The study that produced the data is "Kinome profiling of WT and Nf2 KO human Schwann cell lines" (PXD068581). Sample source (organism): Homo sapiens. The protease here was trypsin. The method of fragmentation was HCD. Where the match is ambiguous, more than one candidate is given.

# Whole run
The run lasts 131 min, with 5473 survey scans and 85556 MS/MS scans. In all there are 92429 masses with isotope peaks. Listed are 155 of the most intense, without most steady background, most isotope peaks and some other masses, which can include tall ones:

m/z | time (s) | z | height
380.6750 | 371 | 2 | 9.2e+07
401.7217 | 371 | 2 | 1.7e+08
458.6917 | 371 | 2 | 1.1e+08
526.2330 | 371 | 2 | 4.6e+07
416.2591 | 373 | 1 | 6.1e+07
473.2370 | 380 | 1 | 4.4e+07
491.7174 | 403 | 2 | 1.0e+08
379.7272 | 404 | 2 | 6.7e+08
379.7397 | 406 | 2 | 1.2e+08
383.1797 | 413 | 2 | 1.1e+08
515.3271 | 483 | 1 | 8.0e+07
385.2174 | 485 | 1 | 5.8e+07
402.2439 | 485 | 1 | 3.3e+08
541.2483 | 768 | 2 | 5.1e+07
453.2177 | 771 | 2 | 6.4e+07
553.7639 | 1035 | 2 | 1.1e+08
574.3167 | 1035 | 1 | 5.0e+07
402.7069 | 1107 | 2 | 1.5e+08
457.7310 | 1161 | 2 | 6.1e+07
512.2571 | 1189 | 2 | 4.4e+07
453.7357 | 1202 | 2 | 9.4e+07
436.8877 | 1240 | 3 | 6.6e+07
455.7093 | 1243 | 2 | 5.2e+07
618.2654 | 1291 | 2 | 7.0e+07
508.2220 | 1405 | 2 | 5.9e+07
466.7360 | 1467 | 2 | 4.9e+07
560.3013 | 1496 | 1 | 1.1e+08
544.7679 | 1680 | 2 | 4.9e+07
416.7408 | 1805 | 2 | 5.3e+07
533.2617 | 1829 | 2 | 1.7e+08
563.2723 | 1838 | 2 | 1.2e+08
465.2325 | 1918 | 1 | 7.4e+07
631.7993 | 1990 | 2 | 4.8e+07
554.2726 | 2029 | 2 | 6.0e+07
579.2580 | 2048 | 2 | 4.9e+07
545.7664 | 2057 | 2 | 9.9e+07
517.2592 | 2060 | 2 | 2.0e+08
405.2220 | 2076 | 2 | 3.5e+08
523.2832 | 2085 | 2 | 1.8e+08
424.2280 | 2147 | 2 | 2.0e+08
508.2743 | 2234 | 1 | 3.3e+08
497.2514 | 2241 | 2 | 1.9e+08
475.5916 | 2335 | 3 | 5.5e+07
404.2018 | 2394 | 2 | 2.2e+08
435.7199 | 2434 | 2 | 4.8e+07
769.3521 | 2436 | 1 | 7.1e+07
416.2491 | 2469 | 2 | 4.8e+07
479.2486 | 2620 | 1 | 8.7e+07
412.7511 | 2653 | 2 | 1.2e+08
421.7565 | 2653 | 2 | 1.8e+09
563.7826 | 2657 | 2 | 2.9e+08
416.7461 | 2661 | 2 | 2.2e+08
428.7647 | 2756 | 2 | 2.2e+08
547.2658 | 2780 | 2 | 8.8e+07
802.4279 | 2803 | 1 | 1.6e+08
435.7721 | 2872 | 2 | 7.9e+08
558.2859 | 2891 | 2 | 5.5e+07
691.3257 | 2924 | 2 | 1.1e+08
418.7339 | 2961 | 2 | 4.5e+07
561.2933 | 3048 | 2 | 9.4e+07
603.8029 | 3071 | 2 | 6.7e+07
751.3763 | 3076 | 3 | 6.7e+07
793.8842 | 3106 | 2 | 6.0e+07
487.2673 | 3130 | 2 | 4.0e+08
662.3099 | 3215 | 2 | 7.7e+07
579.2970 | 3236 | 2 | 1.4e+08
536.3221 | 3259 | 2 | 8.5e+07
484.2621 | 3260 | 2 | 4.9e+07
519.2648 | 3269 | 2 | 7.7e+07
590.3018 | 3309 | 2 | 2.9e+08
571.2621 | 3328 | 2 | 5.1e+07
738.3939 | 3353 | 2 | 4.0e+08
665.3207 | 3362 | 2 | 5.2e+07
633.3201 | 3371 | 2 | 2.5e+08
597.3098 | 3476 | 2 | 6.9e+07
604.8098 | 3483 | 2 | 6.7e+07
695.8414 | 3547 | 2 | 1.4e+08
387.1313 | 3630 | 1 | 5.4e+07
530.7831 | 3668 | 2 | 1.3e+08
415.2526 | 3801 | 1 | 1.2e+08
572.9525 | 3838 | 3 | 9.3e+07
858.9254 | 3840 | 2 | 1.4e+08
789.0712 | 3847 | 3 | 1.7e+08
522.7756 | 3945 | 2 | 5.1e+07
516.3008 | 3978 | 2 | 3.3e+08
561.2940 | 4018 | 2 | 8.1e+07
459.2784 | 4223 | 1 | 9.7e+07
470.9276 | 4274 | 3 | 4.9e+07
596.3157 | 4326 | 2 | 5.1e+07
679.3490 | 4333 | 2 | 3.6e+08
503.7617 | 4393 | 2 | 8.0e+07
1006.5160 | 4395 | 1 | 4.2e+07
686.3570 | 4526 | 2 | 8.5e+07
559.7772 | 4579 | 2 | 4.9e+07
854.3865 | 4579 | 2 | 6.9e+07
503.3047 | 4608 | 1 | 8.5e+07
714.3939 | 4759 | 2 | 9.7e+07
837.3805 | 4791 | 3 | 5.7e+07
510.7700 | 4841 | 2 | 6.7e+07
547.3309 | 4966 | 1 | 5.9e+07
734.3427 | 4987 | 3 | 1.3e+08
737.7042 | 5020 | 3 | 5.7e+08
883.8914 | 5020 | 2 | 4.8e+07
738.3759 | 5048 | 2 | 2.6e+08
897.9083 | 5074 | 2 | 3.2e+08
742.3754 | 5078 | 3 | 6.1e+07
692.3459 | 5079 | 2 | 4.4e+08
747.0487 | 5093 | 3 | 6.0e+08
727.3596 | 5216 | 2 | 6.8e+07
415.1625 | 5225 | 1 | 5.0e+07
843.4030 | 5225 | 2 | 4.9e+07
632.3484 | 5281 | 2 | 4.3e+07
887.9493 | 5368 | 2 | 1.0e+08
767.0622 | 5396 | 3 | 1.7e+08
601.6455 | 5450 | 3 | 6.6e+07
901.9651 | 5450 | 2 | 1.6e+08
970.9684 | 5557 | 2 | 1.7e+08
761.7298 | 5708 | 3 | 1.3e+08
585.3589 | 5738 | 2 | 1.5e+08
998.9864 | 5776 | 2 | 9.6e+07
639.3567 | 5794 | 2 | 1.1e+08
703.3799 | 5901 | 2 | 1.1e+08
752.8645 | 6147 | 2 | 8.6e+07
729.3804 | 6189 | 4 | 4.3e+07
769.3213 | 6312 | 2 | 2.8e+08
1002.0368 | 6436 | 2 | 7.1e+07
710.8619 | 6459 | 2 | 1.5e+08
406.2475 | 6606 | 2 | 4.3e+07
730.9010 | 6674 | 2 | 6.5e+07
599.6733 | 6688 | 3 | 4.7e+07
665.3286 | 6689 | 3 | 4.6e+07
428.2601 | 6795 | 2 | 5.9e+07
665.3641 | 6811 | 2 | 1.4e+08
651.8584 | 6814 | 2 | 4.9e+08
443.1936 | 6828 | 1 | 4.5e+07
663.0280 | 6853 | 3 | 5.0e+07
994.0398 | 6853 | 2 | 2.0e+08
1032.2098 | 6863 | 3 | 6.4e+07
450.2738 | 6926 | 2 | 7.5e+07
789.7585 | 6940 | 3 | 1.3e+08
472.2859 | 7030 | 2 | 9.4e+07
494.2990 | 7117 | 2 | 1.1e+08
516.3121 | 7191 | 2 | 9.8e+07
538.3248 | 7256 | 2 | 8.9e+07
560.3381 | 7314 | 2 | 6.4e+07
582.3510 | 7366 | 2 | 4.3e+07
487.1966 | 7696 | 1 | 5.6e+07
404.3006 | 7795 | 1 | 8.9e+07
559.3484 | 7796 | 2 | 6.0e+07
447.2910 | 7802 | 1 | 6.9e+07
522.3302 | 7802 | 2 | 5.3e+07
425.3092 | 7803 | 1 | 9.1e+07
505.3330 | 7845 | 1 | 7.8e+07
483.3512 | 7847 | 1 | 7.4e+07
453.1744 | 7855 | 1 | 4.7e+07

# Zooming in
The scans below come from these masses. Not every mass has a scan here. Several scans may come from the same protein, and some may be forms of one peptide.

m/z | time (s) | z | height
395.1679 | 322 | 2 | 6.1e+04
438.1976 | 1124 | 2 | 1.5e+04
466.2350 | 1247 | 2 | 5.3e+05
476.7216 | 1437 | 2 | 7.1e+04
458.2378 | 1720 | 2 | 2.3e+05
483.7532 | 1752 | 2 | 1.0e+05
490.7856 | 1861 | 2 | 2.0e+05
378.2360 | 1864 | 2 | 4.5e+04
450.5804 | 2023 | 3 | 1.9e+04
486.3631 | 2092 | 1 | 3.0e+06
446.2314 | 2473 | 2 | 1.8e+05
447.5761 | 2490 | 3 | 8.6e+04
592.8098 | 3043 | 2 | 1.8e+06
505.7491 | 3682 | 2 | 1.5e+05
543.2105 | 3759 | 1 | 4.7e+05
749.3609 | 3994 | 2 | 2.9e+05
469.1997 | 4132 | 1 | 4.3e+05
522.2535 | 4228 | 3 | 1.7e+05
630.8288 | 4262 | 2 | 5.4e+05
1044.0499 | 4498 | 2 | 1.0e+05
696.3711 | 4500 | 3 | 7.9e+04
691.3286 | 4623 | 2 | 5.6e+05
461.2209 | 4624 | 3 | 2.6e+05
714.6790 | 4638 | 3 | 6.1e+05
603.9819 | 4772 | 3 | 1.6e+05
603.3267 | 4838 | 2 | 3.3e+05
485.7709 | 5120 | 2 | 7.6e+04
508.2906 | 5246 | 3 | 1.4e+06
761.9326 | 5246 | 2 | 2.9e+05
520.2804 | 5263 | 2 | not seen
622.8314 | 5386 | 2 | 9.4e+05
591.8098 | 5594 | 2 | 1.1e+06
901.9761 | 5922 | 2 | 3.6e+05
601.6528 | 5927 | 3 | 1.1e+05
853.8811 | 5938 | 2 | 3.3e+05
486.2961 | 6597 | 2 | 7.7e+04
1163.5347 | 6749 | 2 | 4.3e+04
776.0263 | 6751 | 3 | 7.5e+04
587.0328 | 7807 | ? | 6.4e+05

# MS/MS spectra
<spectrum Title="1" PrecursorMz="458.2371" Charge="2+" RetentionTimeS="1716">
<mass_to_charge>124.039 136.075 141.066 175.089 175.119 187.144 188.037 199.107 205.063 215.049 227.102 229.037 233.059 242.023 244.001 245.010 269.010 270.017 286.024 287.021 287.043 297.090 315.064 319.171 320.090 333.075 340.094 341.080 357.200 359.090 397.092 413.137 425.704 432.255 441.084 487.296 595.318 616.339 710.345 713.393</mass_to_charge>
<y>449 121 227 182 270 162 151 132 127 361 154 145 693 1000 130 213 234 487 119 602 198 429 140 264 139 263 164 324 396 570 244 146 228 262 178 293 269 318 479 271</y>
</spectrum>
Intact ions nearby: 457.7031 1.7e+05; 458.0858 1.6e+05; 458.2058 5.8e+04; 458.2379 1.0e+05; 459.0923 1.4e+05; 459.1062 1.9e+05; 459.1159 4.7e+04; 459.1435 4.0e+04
Plausible peptides:
#1 MAPEVVNR (almost certain)
Identified fragments: {"y1": 175.119, "y4": 487.296, "y5": 616.339, "y6": 713.393, "y6++": 357.200, "a2": 175.089}

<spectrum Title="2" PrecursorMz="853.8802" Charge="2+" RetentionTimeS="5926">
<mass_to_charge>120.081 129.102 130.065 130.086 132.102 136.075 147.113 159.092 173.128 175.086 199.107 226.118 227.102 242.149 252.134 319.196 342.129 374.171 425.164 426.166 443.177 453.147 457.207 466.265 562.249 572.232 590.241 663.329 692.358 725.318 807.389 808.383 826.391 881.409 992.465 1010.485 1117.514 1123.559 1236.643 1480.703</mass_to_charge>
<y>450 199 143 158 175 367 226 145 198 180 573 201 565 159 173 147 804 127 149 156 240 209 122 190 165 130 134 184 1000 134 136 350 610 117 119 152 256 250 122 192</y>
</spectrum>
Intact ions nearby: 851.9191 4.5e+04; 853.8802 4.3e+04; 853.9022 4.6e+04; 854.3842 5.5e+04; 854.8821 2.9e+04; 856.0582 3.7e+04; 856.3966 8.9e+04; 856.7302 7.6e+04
Plausible peptides:
#1 PEDTFYFDPEFTAK (almost certain)
Identified fragments: {"y1": 147.113, "y3": 319.196, "y4": 466.265, "y6": 692.358, "y7": 807.389, "y9": 1117.514, "b2": 227.102, "b3": 342.129, "b4": 443.177, "b5": 590.241, "y1-H2O": 129.102, "y1-NH3": 130.086, "b4-H2O": 425.164, "b5-H2O": 572.232, "a2": 199.107, "a5": 562.249, "internal PEF": 374.171, "internal YFD": 426.166, "imm. F": 120.081, "imm. Y": 136.075}

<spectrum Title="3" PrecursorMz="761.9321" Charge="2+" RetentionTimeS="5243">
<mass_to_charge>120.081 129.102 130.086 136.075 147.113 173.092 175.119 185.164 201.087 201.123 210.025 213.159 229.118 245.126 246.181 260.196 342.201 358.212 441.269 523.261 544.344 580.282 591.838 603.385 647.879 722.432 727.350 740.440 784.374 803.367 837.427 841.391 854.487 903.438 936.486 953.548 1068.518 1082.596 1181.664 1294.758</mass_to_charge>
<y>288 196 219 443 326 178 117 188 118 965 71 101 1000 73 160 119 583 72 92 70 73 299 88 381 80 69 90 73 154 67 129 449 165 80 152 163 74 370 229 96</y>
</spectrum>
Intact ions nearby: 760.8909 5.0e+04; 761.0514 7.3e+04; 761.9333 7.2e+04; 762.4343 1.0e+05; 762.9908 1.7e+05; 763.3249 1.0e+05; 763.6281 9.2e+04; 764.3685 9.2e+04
Plausible peptides:
#1 DILVEVNHPFIVK (almost certain)
Identified fragments: {"y1": 147.113, "y2": 246.181, "y5": 603.385, "y6": 740.440, "y7": 854.487, "y8": 953.548, "y9": 1082.596, "y10": 1181.664, "y11": 1294.758, "y11++": 647.879, "b2": 229.118, "b3": 342.201, "b4": 441.269, "y1-H2O": 129.102, "y1-NH3": 130.086, "a2": 201.123, "internal LV-CO": 185.164, "internal LV": 213.159, "internal PF": 245.126, "internal PFI": 358.212, "imm. F": 120.081}

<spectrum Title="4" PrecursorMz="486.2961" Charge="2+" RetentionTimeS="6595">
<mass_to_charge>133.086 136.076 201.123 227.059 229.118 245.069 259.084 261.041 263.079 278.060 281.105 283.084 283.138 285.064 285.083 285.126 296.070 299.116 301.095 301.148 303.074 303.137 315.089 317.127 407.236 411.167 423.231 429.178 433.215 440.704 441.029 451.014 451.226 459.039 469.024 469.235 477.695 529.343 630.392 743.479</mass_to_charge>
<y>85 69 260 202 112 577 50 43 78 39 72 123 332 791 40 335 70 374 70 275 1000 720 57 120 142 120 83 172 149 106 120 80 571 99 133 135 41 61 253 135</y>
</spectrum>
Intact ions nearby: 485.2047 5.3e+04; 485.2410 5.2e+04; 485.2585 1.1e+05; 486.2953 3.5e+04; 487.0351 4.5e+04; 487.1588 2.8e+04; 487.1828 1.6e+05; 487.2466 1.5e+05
Plausible peptides:
#1 DLITQLLR (about even)
Identified fragments: {"y4": 529.343, "y5": 630.392, "y6": 743.479, "b2": 229.118, "a2": 201.123}

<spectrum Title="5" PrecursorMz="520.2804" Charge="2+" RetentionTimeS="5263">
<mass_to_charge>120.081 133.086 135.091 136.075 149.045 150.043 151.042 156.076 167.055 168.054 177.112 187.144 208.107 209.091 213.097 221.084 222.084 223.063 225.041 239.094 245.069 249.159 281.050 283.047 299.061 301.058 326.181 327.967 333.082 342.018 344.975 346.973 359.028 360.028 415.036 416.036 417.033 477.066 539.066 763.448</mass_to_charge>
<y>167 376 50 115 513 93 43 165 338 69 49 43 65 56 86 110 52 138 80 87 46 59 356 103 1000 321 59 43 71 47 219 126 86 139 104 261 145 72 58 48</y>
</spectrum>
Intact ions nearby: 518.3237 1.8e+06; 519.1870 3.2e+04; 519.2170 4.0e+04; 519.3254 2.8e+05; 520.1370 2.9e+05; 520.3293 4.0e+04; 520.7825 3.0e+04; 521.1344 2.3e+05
Plausible peptides:
#1 QPVFELLGH (about even)
Identified fragments: {"y1": 156.076, "y2": 213.097, "y3": 326.181, "b2-H2O": 208.107, "b2-NH3": 209.091, "imm. F": 120.081}

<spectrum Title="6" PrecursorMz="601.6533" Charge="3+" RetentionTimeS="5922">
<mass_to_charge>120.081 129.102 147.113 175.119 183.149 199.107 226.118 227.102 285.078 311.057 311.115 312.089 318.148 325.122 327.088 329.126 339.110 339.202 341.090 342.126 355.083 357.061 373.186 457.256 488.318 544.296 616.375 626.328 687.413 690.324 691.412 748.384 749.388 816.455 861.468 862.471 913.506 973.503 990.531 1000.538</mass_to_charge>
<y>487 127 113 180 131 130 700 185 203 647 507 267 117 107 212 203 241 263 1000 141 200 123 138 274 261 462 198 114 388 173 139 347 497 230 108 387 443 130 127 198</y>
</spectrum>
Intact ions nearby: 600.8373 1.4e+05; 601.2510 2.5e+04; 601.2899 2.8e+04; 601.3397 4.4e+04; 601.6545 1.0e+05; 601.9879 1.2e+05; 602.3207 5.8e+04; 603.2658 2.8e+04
Plausible peptides:
#1 LGM(+15.99)PQFLSPEAQSLLR (almost certain)
Identified fragments: {"y1": 175.119, "y4": 488.318, "y5": 616.375, "y6": 687.413, "y7": 816.455, "y8": 913.506, "y8++": 457.256, "y9": 1000.538, "b3": 318.148, "b6": 690.324, "b6-CH4SO": 626.328, "internal PQF": 373.186, "imm. F": 120.081}

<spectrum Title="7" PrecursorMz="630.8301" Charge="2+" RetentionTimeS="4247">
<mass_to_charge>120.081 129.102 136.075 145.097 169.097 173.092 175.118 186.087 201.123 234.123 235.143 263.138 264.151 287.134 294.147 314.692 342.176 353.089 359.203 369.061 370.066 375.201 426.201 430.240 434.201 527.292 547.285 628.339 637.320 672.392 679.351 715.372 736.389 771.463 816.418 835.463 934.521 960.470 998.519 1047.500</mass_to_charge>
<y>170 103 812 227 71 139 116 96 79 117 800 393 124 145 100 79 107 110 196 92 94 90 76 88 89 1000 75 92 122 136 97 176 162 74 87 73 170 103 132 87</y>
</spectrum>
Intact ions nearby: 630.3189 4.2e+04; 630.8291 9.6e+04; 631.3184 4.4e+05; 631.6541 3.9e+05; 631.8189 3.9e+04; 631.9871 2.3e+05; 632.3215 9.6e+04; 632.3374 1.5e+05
Plausible peptides:
#1 YVYVVTELM(+15.99)K (almost certain)
Identified fragments: {"y2": 294.147, "y5": 637.320, "y6": 736.389, "y7": 835.463, "y8": 998.519, "b2": 263.138, "b3": 426.201, "y1-H2O": 129.102, "y6-CH4SO": 672.392, "y7-CH4SO": 771.463, "y8-CH4SO": 934.521, "a2": 235.143, "imm. Y": 136.075}

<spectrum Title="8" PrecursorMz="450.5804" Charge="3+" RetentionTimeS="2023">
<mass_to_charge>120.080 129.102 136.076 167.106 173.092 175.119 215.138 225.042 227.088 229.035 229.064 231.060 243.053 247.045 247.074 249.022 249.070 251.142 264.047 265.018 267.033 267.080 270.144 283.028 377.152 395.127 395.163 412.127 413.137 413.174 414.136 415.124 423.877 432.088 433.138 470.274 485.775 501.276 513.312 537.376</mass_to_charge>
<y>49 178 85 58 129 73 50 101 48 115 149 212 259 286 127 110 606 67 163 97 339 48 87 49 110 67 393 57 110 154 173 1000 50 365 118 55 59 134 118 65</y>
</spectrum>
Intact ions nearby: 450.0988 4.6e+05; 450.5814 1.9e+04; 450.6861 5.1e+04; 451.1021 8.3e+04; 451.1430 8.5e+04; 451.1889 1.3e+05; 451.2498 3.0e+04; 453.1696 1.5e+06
Plausible peptides:
#1 EIHPPFKPATGR (less likely)
Identified fragments: {"y1": 175.119, "y5": 501.276, "y5++": 251.142, "y9++": 485.775, "a2": 215.138, "imm. F": 120.080}

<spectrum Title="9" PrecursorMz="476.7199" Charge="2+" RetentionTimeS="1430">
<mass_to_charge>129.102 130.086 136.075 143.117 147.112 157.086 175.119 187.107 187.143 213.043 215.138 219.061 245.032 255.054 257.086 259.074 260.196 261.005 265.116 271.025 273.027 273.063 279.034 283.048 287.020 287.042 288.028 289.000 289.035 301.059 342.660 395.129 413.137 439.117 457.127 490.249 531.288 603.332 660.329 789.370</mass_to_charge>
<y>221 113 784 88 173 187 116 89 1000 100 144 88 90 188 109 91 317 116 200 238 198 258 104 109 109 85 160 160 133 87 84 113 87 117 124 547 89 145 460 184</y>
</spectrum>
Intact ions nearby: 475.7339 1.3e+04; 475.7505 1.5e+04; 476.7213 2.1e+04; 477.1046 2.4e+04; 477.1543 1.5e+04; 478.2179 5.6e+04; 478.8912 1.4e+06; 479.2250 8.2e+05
Plausible peptides:
#1 YEETTGPR (almost certain)
Identified fragments: {"y1": 175.119, "y5": 531.288, "y6": 660.329, "y7": 789.370, "a2": 265.116, "imm. Y": 136.075}

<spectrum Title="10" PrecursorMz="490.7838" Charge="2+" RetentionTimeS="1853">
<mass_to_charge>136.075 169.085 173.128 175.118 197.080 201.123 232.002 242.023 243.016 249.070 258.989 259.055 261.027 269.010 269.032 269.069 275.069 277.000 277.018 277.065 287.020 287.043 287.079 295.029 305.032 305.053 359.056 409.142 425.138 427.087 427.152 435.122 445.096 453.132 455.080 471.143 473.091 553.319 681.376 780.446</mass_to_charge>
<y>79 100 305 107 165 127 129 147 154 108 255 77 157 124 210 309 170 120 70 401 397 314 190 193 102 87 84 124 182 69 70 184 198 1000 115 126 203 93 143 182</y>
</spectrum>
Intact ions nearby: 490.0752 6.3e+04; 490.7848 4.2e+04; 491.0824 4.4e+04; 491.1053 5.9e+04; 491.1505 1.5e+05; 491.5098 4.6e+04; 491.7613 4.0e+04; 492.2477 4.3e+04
Plausible peptides:
#1 SIVQQLHR (more likely than not)
Identified fragments: {"y1": 175.118, "y4": 553.319, "y5": 681.376, "y6": 780.446, "b2": 201.123, "a2": 173.128}

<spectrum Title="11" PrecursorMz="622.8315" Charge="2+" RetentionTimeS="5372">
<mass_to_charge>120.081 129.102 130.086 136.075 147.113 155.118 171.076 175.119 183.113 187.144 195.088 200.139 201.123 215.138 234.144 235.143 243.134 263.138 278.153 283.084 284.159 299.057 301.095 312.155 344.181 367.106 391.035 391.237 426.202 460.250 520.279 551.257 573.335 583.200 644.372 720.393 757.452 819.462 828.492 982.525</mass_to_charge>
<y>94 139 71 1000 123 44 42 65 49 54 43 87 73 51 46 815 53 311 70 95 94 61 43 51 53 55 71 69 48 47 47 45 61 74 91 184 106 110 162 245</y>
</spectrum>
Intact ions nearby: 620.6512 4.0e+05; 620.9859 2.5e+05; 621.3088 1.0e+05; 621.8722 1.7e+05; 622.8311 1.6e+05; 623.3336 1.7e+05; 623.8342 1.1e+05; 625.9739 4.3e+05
Against scan 7, the neutral mass is about 16.00 Da lighter. Recurring here: scan 7's b2 and b3. Shifted by that mass: scan 7's y2 to 278.153, y6 to 720.393, y7 to 819.462, y8 to 982.525.
Plausible peptides:
#1 YVYVVTELMK (almost certain)
Identified fragments: {"y1": 147.113, "y2": 278.153, "y3": 391.237, "y4": 520.279, "y6": 720.393, "y7": 819.462, "y8": 982.525, "b2": 263.138, "b3": 426.202, "y1-H2O": 129.102, "y1-NH3": 130.086, "a2": 235.143, "internal EL-CO": 215.138, "internal EL": 243.134, "internal TEL": 344.181, "imm. Y": 136.075}
Looks chimeric with: LSTIALALGVER, charge 2, m/z 621.87; its peaks: y1 175.119, b2 201.123, y4 460.250, y5 573.335, y6 644.372, y7 757.452, y8 828.492

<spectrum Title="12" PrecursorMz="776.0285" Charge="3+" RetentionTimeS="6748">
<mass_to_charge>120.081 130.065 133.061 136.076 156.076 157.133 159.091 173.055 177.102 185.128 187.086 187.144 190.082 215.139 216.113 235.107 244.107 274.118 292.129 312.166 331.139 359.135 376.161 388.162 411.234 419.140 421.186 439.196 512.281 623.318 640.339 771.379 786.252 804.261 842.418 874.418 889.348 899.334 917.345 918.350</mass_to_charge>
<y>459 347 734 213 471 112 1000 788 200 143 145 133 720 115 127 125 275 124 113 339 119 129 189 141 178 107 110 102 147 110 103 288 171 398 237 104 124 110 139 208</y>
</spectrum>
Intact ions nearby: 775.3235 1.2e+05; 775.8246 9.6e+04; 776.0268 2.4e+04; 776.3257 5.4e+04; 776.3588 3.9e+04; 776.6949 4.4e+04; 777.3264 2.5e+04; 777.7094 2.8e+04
Plausible peptides:
#1 GFSFVAITSDDESQAMQTVGVH (highly likely)
Identified fragments: {"y1": 156.076, "y3": 312.166, "y4": 411.234, "y5": 512.281, "y6": 640.339, "y7": 771.379, "y8": 842.418, "b3": 292.129, "b4": 439.196, "y6-NH3": 623.318, "b2-H2O": 187.086, "b3-H2O": 274.118, "b4-H2O": 421.186, "a2": 177.102, "internal TSDD": 419.140, "imm. F": 120.081}

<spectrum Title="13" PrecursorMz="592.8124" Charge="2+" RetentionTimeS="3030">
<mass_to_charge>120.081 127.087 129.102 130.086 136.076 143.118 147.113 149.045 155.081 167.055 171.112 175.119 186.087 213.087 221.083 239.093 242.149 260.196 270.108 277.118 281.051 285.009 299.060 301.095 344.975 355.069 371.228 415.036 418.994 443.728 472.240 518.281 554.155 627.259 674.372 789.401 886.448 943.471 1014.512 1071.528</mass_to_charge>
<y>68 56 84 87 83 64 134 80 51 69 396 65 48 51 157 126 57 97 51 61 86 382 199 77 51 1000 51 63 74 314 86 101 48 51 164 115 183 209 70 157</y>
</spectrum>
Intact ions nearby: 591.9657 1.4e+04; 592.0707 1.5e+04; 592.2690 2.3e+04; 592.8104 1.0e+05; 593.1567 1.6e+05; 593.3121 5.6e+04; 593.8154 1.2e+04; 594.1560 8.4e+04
Plausible peptides:
#1 LGAGPDGVEEIK (almost certain)
Identified fragments: {"y1": 147.113, "y2": 260.196, "y4": 518.281, "y6": 674.372, "y7": 789.401, "y8": 886.448, "y8++": 443.728, "y9": 943.471, "y9++": 472.240, "y10": 1014.512, "y11": 1071.528, "b2": 171.112, "b3": 242.149, "y1-H2O": 129.102, "y1-NH3": 130.086, "y3-H2O": 371.228, "a2": 143.118, "internal GP-CO": 127.087, "internal GP": 155.081, "internal GAG": 186.087, "internal PD": 213.087, "internal GPD": 270.108, "internal PDGVEE": 627.259}

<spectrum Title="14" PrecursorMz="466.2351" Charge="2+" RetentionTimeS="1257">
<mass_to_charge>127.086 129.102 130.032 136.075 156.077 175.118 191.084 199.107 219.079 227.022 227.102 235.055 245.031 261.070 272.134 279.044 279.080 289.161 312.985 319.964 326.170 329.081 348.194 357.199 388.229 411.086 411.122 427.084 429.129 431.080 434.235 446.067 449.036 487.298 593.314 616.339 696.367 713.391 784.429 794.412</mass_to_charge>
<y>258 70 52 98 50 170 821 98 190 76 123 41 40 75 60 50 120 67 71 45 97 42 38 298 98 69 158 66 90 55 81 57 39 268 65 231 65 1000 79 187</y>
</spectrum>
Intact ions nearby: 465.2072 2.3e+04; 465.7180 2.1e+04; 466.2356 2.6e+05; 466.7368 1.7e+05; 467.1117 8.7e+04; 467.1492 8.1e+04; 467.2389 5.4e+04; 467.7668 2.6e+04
Against scan 1, the neutral mass is about 16.00 Da heavier. The peaks in common include that scan's y1, y4, y5, y6 and y6++.
Plausible peptides:
#1 M(+15.99)APEVVNR (almost certain)
Identified fragments: {"y1": 175.118, "y2": 289.161, "y3": 388.229, "y4": 487.298, "y5": 616.339, "y6": 713.391, "y6++": 357.199, "y7": 784.429, "b2": 219.079, "y2-NH3": 272.134, "y6-NH3": 696.367, "y6-H2O++": 348.194, "a2": 191.084, "precursor-CH4SO++": 434.235, "internal PE-CO": 199.107, "internal PE": 227.102, "internal PEV": 326.170}

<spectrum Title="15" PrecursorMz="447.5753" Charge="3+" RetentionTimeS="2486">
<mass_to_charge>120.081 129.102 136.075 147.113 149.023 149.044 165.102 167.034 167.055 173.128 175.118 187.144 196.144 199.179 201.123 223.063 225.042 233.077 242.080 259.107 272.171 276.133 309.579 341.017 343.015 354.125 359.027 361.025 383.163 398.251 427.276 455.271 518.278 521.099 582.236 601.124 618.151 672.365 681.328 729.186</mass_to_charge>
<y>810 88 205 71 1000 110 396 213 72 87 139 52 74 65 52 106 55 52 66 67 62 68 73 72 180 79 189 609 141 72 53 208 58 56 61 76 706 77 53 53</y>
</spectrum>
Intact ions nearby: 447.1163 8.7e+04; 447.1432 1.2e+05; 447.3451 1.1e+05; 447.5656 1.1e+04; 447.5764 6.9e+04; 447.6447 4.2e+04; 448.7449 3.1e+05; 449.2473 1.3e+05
Compared with scan 13, the neutral mass is about 156.09 Da heavier. Shared peaks include that scan's y1 and y4. Shifted by that mass: scan 13's b3 to 398.251 (b4 here).
Plausible peptides:
#1 RLGAGPDGVEEIK (more likely than not)
Identified fragments: {"y1": 147.113, "y4": 518.278, "b4": 398.251, "b5": 455.271, "y1-H2O": 129.102, "a5": 427.276}

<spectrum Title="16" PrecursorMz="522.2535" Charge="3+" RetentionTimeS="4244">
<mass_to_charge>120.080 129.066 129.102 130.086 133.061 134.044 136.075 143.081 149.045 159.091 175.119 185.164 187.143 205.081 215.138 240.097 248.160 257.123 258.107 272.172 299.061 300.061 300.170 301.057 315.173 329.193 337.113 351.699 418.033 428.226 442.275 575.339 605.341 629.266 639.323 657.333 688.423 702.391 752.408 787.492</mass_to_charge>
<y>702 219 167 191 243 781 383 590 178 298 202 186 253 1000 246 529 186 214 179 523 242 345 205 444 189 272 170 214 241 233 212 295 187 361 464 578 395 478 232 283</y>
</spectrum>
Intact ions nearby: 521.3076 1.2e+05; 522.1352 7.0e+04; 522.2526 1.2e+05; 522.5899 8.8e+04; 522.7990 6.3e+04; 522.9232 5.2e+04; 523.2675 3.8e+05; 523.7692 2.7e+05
Plausible peptides:
#1 HGYAAEFSPYLPGR (highly likely)
Identified fragments: {"y1": 175.119, "y3": 329.193, "y4": 442.275, "y5": 605.341, "y6": 702.391, "y6++": 351.699, "b6": 629.266, "imm. F": 120.080, "imm. Y": 136.075}

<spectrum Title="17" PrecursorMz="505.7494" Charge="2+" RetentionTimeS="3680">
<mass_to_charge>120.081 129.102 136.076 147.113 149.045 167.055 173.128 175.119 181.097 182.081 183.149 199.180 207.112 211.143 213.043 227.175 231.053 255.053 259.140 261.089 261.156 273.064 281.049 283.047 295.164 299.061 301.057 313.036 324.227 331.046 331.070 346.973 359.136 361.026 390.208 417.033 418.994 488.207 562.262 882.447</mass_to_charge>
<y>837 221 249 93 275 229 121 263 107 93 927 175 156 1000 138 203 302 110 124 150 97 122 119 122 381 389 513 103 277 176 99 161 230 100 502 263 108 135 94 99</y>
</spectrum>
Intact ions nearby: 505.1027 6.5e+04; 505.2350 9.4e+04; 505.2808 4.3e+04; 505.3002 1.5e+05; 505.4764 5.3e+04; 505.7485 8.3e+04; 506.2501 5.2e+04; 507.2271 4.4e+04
Plausible peptides:
#1 FSTIDWNK (about even)
Identified fragments: {"y1": 147.113, "y2": 261.156, "y4": 562.262, "y1-H2O": 129.102, "a2": 207.112, "imm. F": 120.081}

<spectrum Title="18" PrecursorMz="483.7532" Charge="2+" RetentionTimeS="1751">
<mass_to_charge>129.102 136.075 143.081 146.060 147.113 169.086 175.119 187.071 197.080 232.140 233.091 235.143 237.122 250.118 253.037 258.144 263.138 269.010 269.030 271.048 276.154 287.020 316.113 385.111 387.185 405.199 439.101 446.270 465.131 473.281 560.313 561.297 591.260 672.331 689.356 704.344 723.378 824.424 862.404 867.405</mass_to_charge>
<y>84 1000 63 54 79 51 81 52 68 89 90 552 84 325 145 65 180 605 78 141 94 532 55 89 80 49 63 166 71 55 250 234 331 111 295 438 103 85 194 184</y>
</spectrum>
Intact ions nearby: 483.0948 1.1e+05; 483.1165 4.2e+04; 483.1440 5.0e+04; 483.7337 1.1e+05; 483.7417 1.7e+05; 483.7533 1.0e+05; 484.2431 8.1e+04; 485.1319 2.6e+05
Plausible peptides:
#1 AATYSALNR (highly likely)
Identified fragments: {"y1": 175.119, "y4": 473.281, "y5": 560.313, "y6": 723.378, "y7": 824.424, "b2": 143.081, "imm. Y": 136.075}

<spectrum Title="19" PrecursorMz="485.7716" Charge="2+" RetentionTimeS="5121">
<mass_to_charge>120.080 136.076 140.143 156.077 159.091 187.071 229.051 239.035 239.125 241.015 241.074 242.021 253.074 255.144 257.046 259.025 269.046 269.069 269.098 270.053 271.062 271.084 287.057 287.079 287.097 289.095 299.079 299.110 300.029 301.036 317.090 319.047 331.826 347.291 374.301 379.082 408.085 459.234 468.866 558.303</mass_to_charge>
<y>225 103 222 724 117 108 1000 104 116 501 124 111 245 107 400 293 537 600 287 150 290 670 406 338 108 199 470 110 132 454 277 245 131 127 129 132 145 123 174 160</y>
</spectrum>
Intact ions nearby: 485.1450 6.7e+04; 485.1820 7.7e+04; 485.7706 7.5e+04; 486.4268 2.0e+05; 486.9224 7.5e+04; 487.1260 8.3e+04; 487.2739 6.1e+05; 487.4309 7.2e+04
Plausible peptides:
#1 EGLIVGFVH (more likely than not)
Identified fragments: {"y1": 156.077, "y2": 255.144, "y4": 459.234, "y5": 558.303, "b2": 187.071, "imm. F": 120.080}

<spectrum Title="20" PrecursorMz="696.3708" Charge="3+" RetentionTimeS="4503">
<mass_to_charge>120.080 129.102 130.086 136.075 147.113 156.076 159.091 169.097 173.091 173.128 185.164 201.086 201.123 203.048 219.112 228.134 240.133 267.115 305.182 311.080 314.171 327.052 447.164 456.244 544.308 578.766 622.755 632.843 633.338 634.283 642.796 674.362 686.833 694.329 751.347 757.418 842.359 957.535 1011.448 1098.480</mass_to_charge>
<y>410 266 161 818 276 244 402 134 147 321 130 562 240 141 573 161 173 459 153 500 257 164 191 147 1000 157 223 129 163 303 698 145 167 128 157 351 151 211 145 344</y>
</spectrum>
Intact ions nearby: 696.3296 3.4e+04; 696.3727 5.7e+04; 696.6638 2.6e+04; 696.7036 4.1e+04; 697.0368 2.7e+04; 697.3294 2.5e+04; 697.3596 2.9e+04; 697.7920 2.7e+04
Plausible peptides:
#1 AELAAAAVGSSTTSINVPAAASK (highly likely)
Identified fragments: {"y1": 147.113, "y3": 305.182, "y6": 544.308, "y8": 757.418, "y10": 957.535, "b2": 201.086, "b3": 314.171, "b5": 456.244, "y1-H2O": 129.102, "y1-NH3": 130.086, "a2": 173.091, "internal AVG": 228.134, "internal PAA": 240.133}

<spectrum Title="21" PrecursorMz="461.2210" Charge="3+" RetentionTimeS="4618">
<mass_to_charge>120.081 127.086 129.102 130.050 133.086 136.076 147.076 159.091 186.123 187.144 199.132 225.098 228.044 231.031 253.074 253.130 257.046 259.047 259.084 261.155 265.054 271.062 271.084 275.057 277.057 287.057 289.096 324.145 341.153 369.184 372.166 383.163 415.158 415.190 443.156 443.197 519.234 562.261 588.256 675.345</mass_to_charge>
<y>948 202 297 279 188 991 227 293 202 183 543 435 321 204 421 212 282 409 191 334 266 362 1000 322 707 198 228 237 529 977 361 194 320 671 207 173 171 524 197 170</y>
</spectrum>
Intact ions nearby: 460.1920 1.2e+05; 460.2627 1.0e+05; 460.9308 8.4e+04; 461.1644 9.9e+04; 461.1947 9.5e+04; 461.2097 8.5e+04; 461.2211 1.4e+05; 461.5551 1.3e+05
Plausible peptides:
#1 HSFFSTIDWNK (almost certain)
Identified fragments: {"y2": 261.155, "y4": 562.261, "y5": 675.345, "b2": 225.098, "b3": 372.166, "b4": 519.234, "y1-H2O": 129.102, "b5-H2O": 588.256, "imm. F": 120.081, "imm. W": 159.091}

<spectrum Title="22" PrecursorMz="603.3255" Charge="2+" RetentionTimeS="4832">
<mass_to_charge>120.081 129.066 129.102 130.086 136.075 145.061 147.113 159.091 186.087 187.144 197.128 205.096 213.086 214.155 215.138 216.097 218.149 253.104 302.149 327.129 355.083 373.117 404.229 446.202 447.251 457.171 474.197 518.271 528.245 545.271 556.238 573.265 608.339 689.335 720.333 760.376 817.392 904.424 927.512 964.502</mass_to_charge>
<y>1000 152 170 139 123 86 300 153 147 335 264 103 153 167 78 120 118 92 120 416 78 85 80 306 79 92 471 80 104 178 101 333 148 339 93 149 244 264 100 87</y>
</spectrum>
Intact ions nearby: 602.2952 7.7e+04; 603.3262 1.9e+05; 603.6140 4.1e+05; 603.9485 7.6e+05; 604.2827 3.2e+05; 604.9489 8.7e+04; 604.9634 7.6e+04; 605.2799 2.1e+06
Plausible peptides:
#1 QLENLSNFIK (more likely than not)
Identified fragments: {"y1": 147.113, "y5": 608.339, "y8": 964.502, "y1-H2O": 129.102, "y1-NH3": 130.086, "a2": 214.155, "imm. F": 120.081}

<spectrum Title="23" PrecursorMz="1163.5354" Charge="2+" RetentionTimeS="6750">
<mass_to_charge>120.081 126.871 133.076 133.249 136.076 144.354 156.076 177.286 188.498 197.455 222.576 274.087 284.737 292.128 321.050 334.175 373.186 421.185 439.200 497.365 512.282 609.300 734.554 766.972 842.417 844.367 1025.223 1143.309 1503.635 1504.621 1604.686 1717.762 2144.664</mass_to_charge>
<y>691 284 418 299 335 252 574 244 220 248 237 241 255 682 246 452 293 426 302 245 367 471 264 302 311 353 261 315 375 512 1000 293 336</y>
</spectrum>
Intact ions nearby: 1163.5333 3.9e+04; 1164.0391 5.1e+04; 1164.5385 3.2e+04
The same neutral mass as scan 12, at another charge and at about the same time. Recurring here: scan 12's b3, b4, y1, y5 and y8.
Plausible peptides:
#1 GFSFVAITSDDESQAMQTVGVH (highly likely)
Identified fragments: {"y1": 156.076, "y5": 512.282, "y8": 842.417, "y14": 1503.635, "y15": 1604.686, "y16": 1717.762, "b3": 292.128, "b4": 439.200, "b6": 609.300, "b4-H2O": 421.185, "internal SFV": 334.175, "imm. F": 120.081}

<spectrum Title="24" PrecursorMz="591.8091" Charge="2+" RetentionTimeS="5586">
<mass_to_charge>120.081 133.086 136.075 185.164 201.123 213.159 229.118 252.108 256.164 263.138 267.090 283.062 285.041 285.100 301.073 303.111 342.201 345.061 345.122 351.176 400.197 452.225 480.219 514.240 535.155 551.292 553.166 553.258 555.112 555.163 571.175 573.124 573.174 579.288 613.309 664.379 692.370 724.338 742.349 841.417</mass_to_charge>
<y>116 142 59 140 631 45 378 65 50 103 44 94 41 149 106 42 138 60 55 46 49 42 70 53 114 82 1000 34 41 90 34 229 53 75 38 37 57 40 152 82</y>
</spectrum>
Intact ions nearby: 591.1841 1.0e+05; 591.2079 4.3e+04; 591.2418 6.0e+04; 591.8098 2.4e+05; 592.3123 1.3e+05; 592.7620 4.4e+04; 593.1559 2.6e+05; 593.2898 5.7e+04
Against scan 3, this peptide measures about 340.25 Da lighter. The peaks in common include scan 3's b2 and b3. Shifted by that mass: that scan's y5 to 263.138 (y2 here), y6 to 400.197 (y3 here), y7 to 514.240 (y4 here), y8 to 613.309 (y5 here), y9 to 742.349 (y6 here).
Plausible peptides:
#1 DILVEVNHPF (almost certain)
Identified fragments: {"y2": 263.138, "y3": 400.197, "y4": 514.240, "y5": 613.309, "y6": 742.349, "y7": 841.417, "b2": 229.118, "b3": 342.201, "y6-H2O": 724.338, "a2": 201.123, "internal VNH": 351.176, "internal EVNH": 480.219, "imm. F": 120.081}

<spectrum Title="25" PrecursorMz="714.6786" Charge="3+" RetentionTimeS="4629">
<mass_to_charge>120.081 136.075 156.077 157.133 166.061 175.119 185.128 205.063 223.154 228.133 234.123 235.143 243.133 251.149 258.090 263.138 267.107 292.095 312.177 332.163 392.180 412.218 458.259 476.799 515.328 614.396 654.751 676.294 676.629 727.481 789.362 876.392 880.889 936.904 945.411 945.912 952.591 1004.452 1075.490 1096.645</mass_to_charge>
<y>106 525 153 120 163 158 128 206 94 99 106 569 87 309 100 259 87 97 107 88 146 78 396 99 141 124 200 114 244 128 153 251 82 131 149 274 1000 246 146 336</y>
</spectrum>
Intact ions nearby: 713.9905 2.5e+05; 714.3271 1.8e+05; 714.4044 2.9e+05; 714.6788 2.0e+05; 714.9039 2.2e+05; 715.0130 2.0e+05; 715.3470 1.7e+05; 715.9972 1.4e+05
Plausible peptides:
#1 YVELFLNSTAGASGGAYEHR (highly likely)
Identified fragments: {"y1": 175.119, "y2": 312.177, "y7": 789.362, "y8": 876.392, "y10": 1004.452, "y11": 1075.490, "b2": 263.138, "b3": 392.180, "a2": 235.143, "imm. F": 120.081, "imm. Y": 136.075}
Looks chimeric with: ALM(+15.99)GSPQLVAAVVR, charge 2, m/z 714.40; its peaks: b2 185.128, b3 332.163, y5 515.328, y6 614.396, y7 727.481, y9 952.591, y11 1096.645

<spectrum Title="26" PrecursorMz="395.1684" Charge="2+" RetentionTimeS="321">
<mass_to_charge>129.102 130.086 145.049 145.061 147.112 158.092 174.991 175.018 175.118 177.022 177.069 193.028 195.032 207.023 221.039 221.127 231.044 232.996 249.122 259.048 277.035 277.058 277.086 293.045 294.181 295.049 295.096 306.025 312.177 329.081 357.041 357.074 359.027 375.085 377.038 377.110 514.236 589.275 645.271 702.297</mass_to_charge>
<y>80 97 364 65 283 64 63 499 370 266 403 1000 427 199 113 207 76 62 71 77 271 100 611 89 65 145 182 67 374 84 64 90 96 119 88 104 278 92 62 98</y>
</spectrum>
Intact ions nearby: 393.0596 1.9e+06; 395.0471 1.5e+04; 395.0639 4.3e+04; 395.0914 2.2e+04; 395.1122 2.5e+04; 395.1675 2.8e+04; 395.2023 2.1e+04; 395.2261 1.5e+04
Plausible peptides:
#1 SGMSDHR (almost certain)
Identified fragments: {"y1": 175.118, "y2": 312.177, "y4": 514.236, "y5": 645.271, "y6": 702.297, "b2": 145.061, "y1-NH3": 158.092}

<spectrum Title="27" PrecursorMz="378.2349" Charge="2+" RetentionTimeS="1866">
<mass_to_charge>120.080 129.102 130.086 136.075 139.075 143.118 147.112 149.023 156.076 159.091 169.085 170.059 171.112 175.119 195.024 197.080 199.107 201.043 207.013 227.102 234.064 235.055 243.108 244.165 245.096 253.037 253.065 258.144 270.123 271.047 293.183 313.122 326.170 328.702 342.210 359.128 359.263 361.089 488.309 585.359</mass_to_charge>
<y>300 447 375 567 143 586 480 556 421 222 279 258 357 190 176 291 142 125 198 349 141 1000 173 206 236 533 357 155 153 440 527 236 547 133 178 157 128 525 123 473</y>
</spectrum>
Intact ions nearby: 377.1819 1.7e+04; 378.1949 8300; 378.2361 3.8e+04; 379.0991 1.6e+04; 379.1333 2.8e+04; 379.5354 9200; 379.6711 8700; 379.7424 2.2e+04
Plausible peptides:
#1 VAPEVLK (almost certain)
Identified fragments: {"y1": 147.112, "y3": 359.263, "y4": 488.309, "y5": 585.359, "y5++": 293.183, "y6++": 328.702, "b2": 171.112, "y1-H2O": 129.102, "y1-NH3": 130.086, "a2": 143.118, "internal PEV": 326.170}

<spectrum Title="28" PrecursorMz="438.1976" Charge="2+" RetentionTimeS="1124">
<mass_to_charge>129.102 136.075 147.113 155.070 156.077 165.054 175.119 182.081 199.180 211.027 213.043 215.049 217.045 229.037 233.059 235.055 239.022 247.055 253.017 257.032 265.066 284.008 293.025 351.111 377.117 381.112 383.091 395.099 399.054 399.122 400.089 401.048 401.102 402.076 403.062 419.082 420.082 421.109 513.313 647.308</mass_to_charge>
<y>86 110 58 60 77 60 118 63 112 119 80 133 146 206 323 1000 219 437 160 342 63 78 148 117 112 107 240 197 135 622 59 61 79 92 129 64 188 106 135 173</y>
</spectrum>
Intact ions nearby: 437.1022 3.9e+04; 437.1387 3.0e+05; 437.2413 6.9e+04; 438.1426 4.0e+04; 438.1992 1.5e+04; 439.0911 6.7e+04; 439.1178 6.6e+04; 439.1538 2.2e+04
Plausible peptides: none found

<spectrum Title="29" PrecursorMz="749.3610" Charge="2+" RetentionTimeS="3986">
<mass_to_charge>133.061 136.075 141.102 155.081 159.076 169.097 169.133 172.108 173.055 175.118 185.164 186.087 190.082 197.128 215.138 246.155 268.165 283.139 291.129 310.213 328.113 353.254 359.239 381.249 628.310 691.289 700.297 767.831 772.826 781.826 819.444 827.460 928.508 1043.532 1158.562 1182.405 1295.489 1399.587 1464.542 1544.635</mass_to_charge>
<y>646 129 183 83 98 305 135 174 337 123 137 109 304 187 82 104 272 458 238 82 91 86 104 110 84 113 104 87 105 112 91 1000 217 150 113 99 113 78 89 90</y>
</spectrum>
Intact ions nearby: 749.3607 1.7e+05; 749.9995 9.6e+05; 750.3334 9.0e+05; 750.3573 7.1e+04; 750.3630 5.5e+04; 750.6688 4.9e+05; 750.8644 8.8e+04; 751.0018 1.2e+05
Plausible peptides:
#1 ANGPDDTPEEILAR (almost certain)
Identified fragments: {"y1": 175.118, "y2": 246.155, "y3": 359.239, "y7": 827.460, "y8": 928.508, "y9": 1043.532, "y10": 1158.562, "y11++": 628.310, "b2": 186.087, "internal PDD": 328.113}

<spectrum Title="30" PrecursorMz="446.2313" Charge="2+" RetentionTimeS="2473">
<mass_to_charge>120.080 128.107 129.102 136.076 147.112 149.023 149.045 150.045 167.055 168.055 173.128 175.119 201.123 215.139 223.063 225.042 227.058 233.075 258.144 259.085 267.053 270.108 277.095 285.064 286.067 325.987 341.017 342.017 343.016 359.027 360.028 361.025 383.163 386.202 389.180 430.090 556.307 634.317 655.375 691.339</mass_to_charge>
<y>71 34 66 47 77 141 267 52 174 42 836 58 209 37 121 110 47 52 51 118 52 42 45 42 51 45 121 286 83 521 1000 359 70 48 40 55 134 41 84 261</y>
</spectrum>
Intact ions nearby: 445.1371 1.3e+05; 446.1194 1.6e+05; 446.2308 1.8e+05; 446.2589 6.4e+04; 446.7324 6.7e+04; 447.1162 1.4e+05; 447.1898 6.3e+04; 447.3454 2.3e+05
Plausible peptides: unknown

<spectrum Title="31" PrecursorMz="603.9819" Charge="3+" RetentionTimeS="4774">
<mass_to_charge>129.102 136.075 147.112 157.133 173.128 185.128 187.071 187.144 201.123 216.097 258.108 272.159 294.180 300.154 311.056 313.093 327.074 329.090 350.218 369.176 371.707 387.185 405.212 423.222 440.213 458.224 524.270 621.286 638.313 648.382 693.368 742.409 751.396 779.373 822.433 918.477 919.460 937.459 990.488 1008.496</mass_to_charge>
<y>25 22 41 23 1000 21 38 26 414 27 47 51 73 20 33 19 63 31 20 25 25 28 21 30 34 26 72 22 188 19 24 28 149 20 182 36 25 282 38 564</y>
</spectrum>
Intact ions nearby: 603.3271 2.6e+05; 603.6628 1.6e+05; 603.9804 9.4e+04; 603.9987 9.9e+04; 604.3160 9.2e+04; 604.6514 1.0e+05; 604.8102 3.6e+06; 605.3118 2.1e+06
Plausible peptides:
#1 IVHWDQLPQYQLNR (about even)
Identified fragments: {"y5": 693.368, "y7": 918.477, "b3": 350.218, "b6": 779.373, "imm. Y": 136.075}

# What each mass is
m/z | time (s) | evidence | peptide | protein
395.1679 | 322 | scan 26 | SGMSDHR | HNRNPH1 (or a close relative)
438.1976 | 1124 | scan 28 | unassigned | -
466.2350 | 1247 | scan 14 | M(+15.99)APEVVNR | RPS6KA3 (or a close relative)
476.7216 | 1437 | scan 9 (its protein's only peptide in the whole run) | YEETTGPR | ZSCAN26 (rests on one peptide)
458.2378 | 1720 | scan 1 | MAPEVVNR | RPS6KA3 (or a close relative)
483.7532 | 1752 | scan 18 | AATYSALNR | RPS6KA3
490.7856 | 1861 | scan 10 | SIVQQLHR (uncertain) | RPS6KA3, if the peptide is right
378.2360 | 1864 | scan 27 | VAPEVLK | RPS6KA3 (or a close relative)
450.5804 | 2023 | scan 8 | EIHPPFKPATGR (only a guess) | RPS6KA3, if the peptide is right
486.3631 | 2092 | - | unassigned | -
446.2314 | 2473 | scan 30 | unassigned | -
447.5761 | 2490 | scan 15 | RLGAGPDGVEEIK (uncertain) | RPS6KA3, if the peptide is right
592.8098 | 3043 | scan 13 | LGAGPDGVEEIK | RPS6KA3
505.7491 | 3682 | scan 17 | FSTIDWNK (uncertain) | RPS6KA3, if the peptide is right
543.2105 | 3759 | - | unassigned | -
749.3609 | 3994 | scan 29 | ANGPDDTPEEILAR | RPS6KA3 (or a close relative)
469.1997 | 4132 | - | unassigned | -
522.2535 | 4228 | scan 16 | HGYAAEFSPYLPGR | PEX7
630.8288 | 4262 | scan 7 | YVYVVTELM(+15.99)K | RPS6KA3
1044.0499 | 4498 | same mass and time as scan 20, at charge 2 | AELAAAAVGSSTTSINVPAAASK | TUBGCP2
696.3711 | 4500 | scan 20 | AELAAAAVGSSTTSINVPAAASK | TUBGCP2
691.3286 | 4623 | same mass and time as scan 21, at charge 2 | HSFFSTIDWNK | RPS6KA3
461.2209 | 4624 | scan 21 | HSFFSTIDWNK | RPS6KA3
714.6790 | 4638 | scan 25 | YVELFLNSTAGASGGAYEHR | HNRNPH1
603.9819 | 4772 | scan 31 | IVHWDQLPQYQLNR (only a guess) | RPS6KA3, if the peptide is right
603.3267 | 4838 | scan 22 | QLENLSNFIK (uncertain) | CNN2, if the peptide is right
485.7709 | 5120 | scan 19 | EGLIVGFVH (uncertain) | VPS51, if the peptide is right
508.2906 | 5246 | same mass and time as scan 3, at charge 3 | DILVEVNHPFIVK | RPS6KA3 (or a close relative)
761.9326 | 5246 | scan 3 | DILVEVNHPFIVK | RPS6KA3 (or a close relative)
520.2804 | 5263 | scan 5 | QPVFELLGH (only a guess) | PEX7, if the peptide is right
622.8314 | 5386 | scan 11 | YVYVVTELMK | RPS6KA3
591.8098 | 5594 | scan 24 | DILVEVNHPF | RPS6KA3 (or a close relative)
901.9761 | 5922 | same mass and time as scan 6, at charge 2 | LGM(+15.99)PQFLSPEAQSLLR | RPS6KA3
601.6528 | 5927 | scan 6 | LGM(+15.99)PQFLSPEAQSLLR | RPS6KA3
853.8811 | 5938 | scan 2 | PEDTFYFDPEFTAK | RPS6KA3
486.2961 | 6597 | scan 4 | DLITQLLR (uncertain) | TUBGCP2, if the peptide is right
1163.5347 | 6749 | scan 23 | GFSFVAITSDDESQAMQTVGVH | RPS6KA3
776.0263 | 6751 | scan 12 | GFSFVAITSDDESQAMQTVGVH | RPS6KA3
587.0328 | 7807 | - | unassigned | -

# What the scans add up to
- Scans 1, 2, 3, 6, 7, 11, 12, 13, 14, 18, 21, 23, 24, 27 and 29: 12 peptides of Ribosomal protein S6 kinase alpha-3 (RPS6KA3, P51812). These scans cover residues 120-132, 235-242, 285-300, 311-322, 324-334, 351-364, 384-405, 488-497, 585-591, 619-632 and 704-712 of its 740 residues. 5 of the peptides could also come from a close relative. Scans 8, 10, 15, 17 and 31 may belong here too.
- Scans 25 and 26: 2 peptides of Heterogeneous nuclear ribonucleoprotein H (HNRNPH1, P31943). These scans cover residues 269-275 and 356-375 of its 449 residues. 1 of the peptides could also come from a close relative.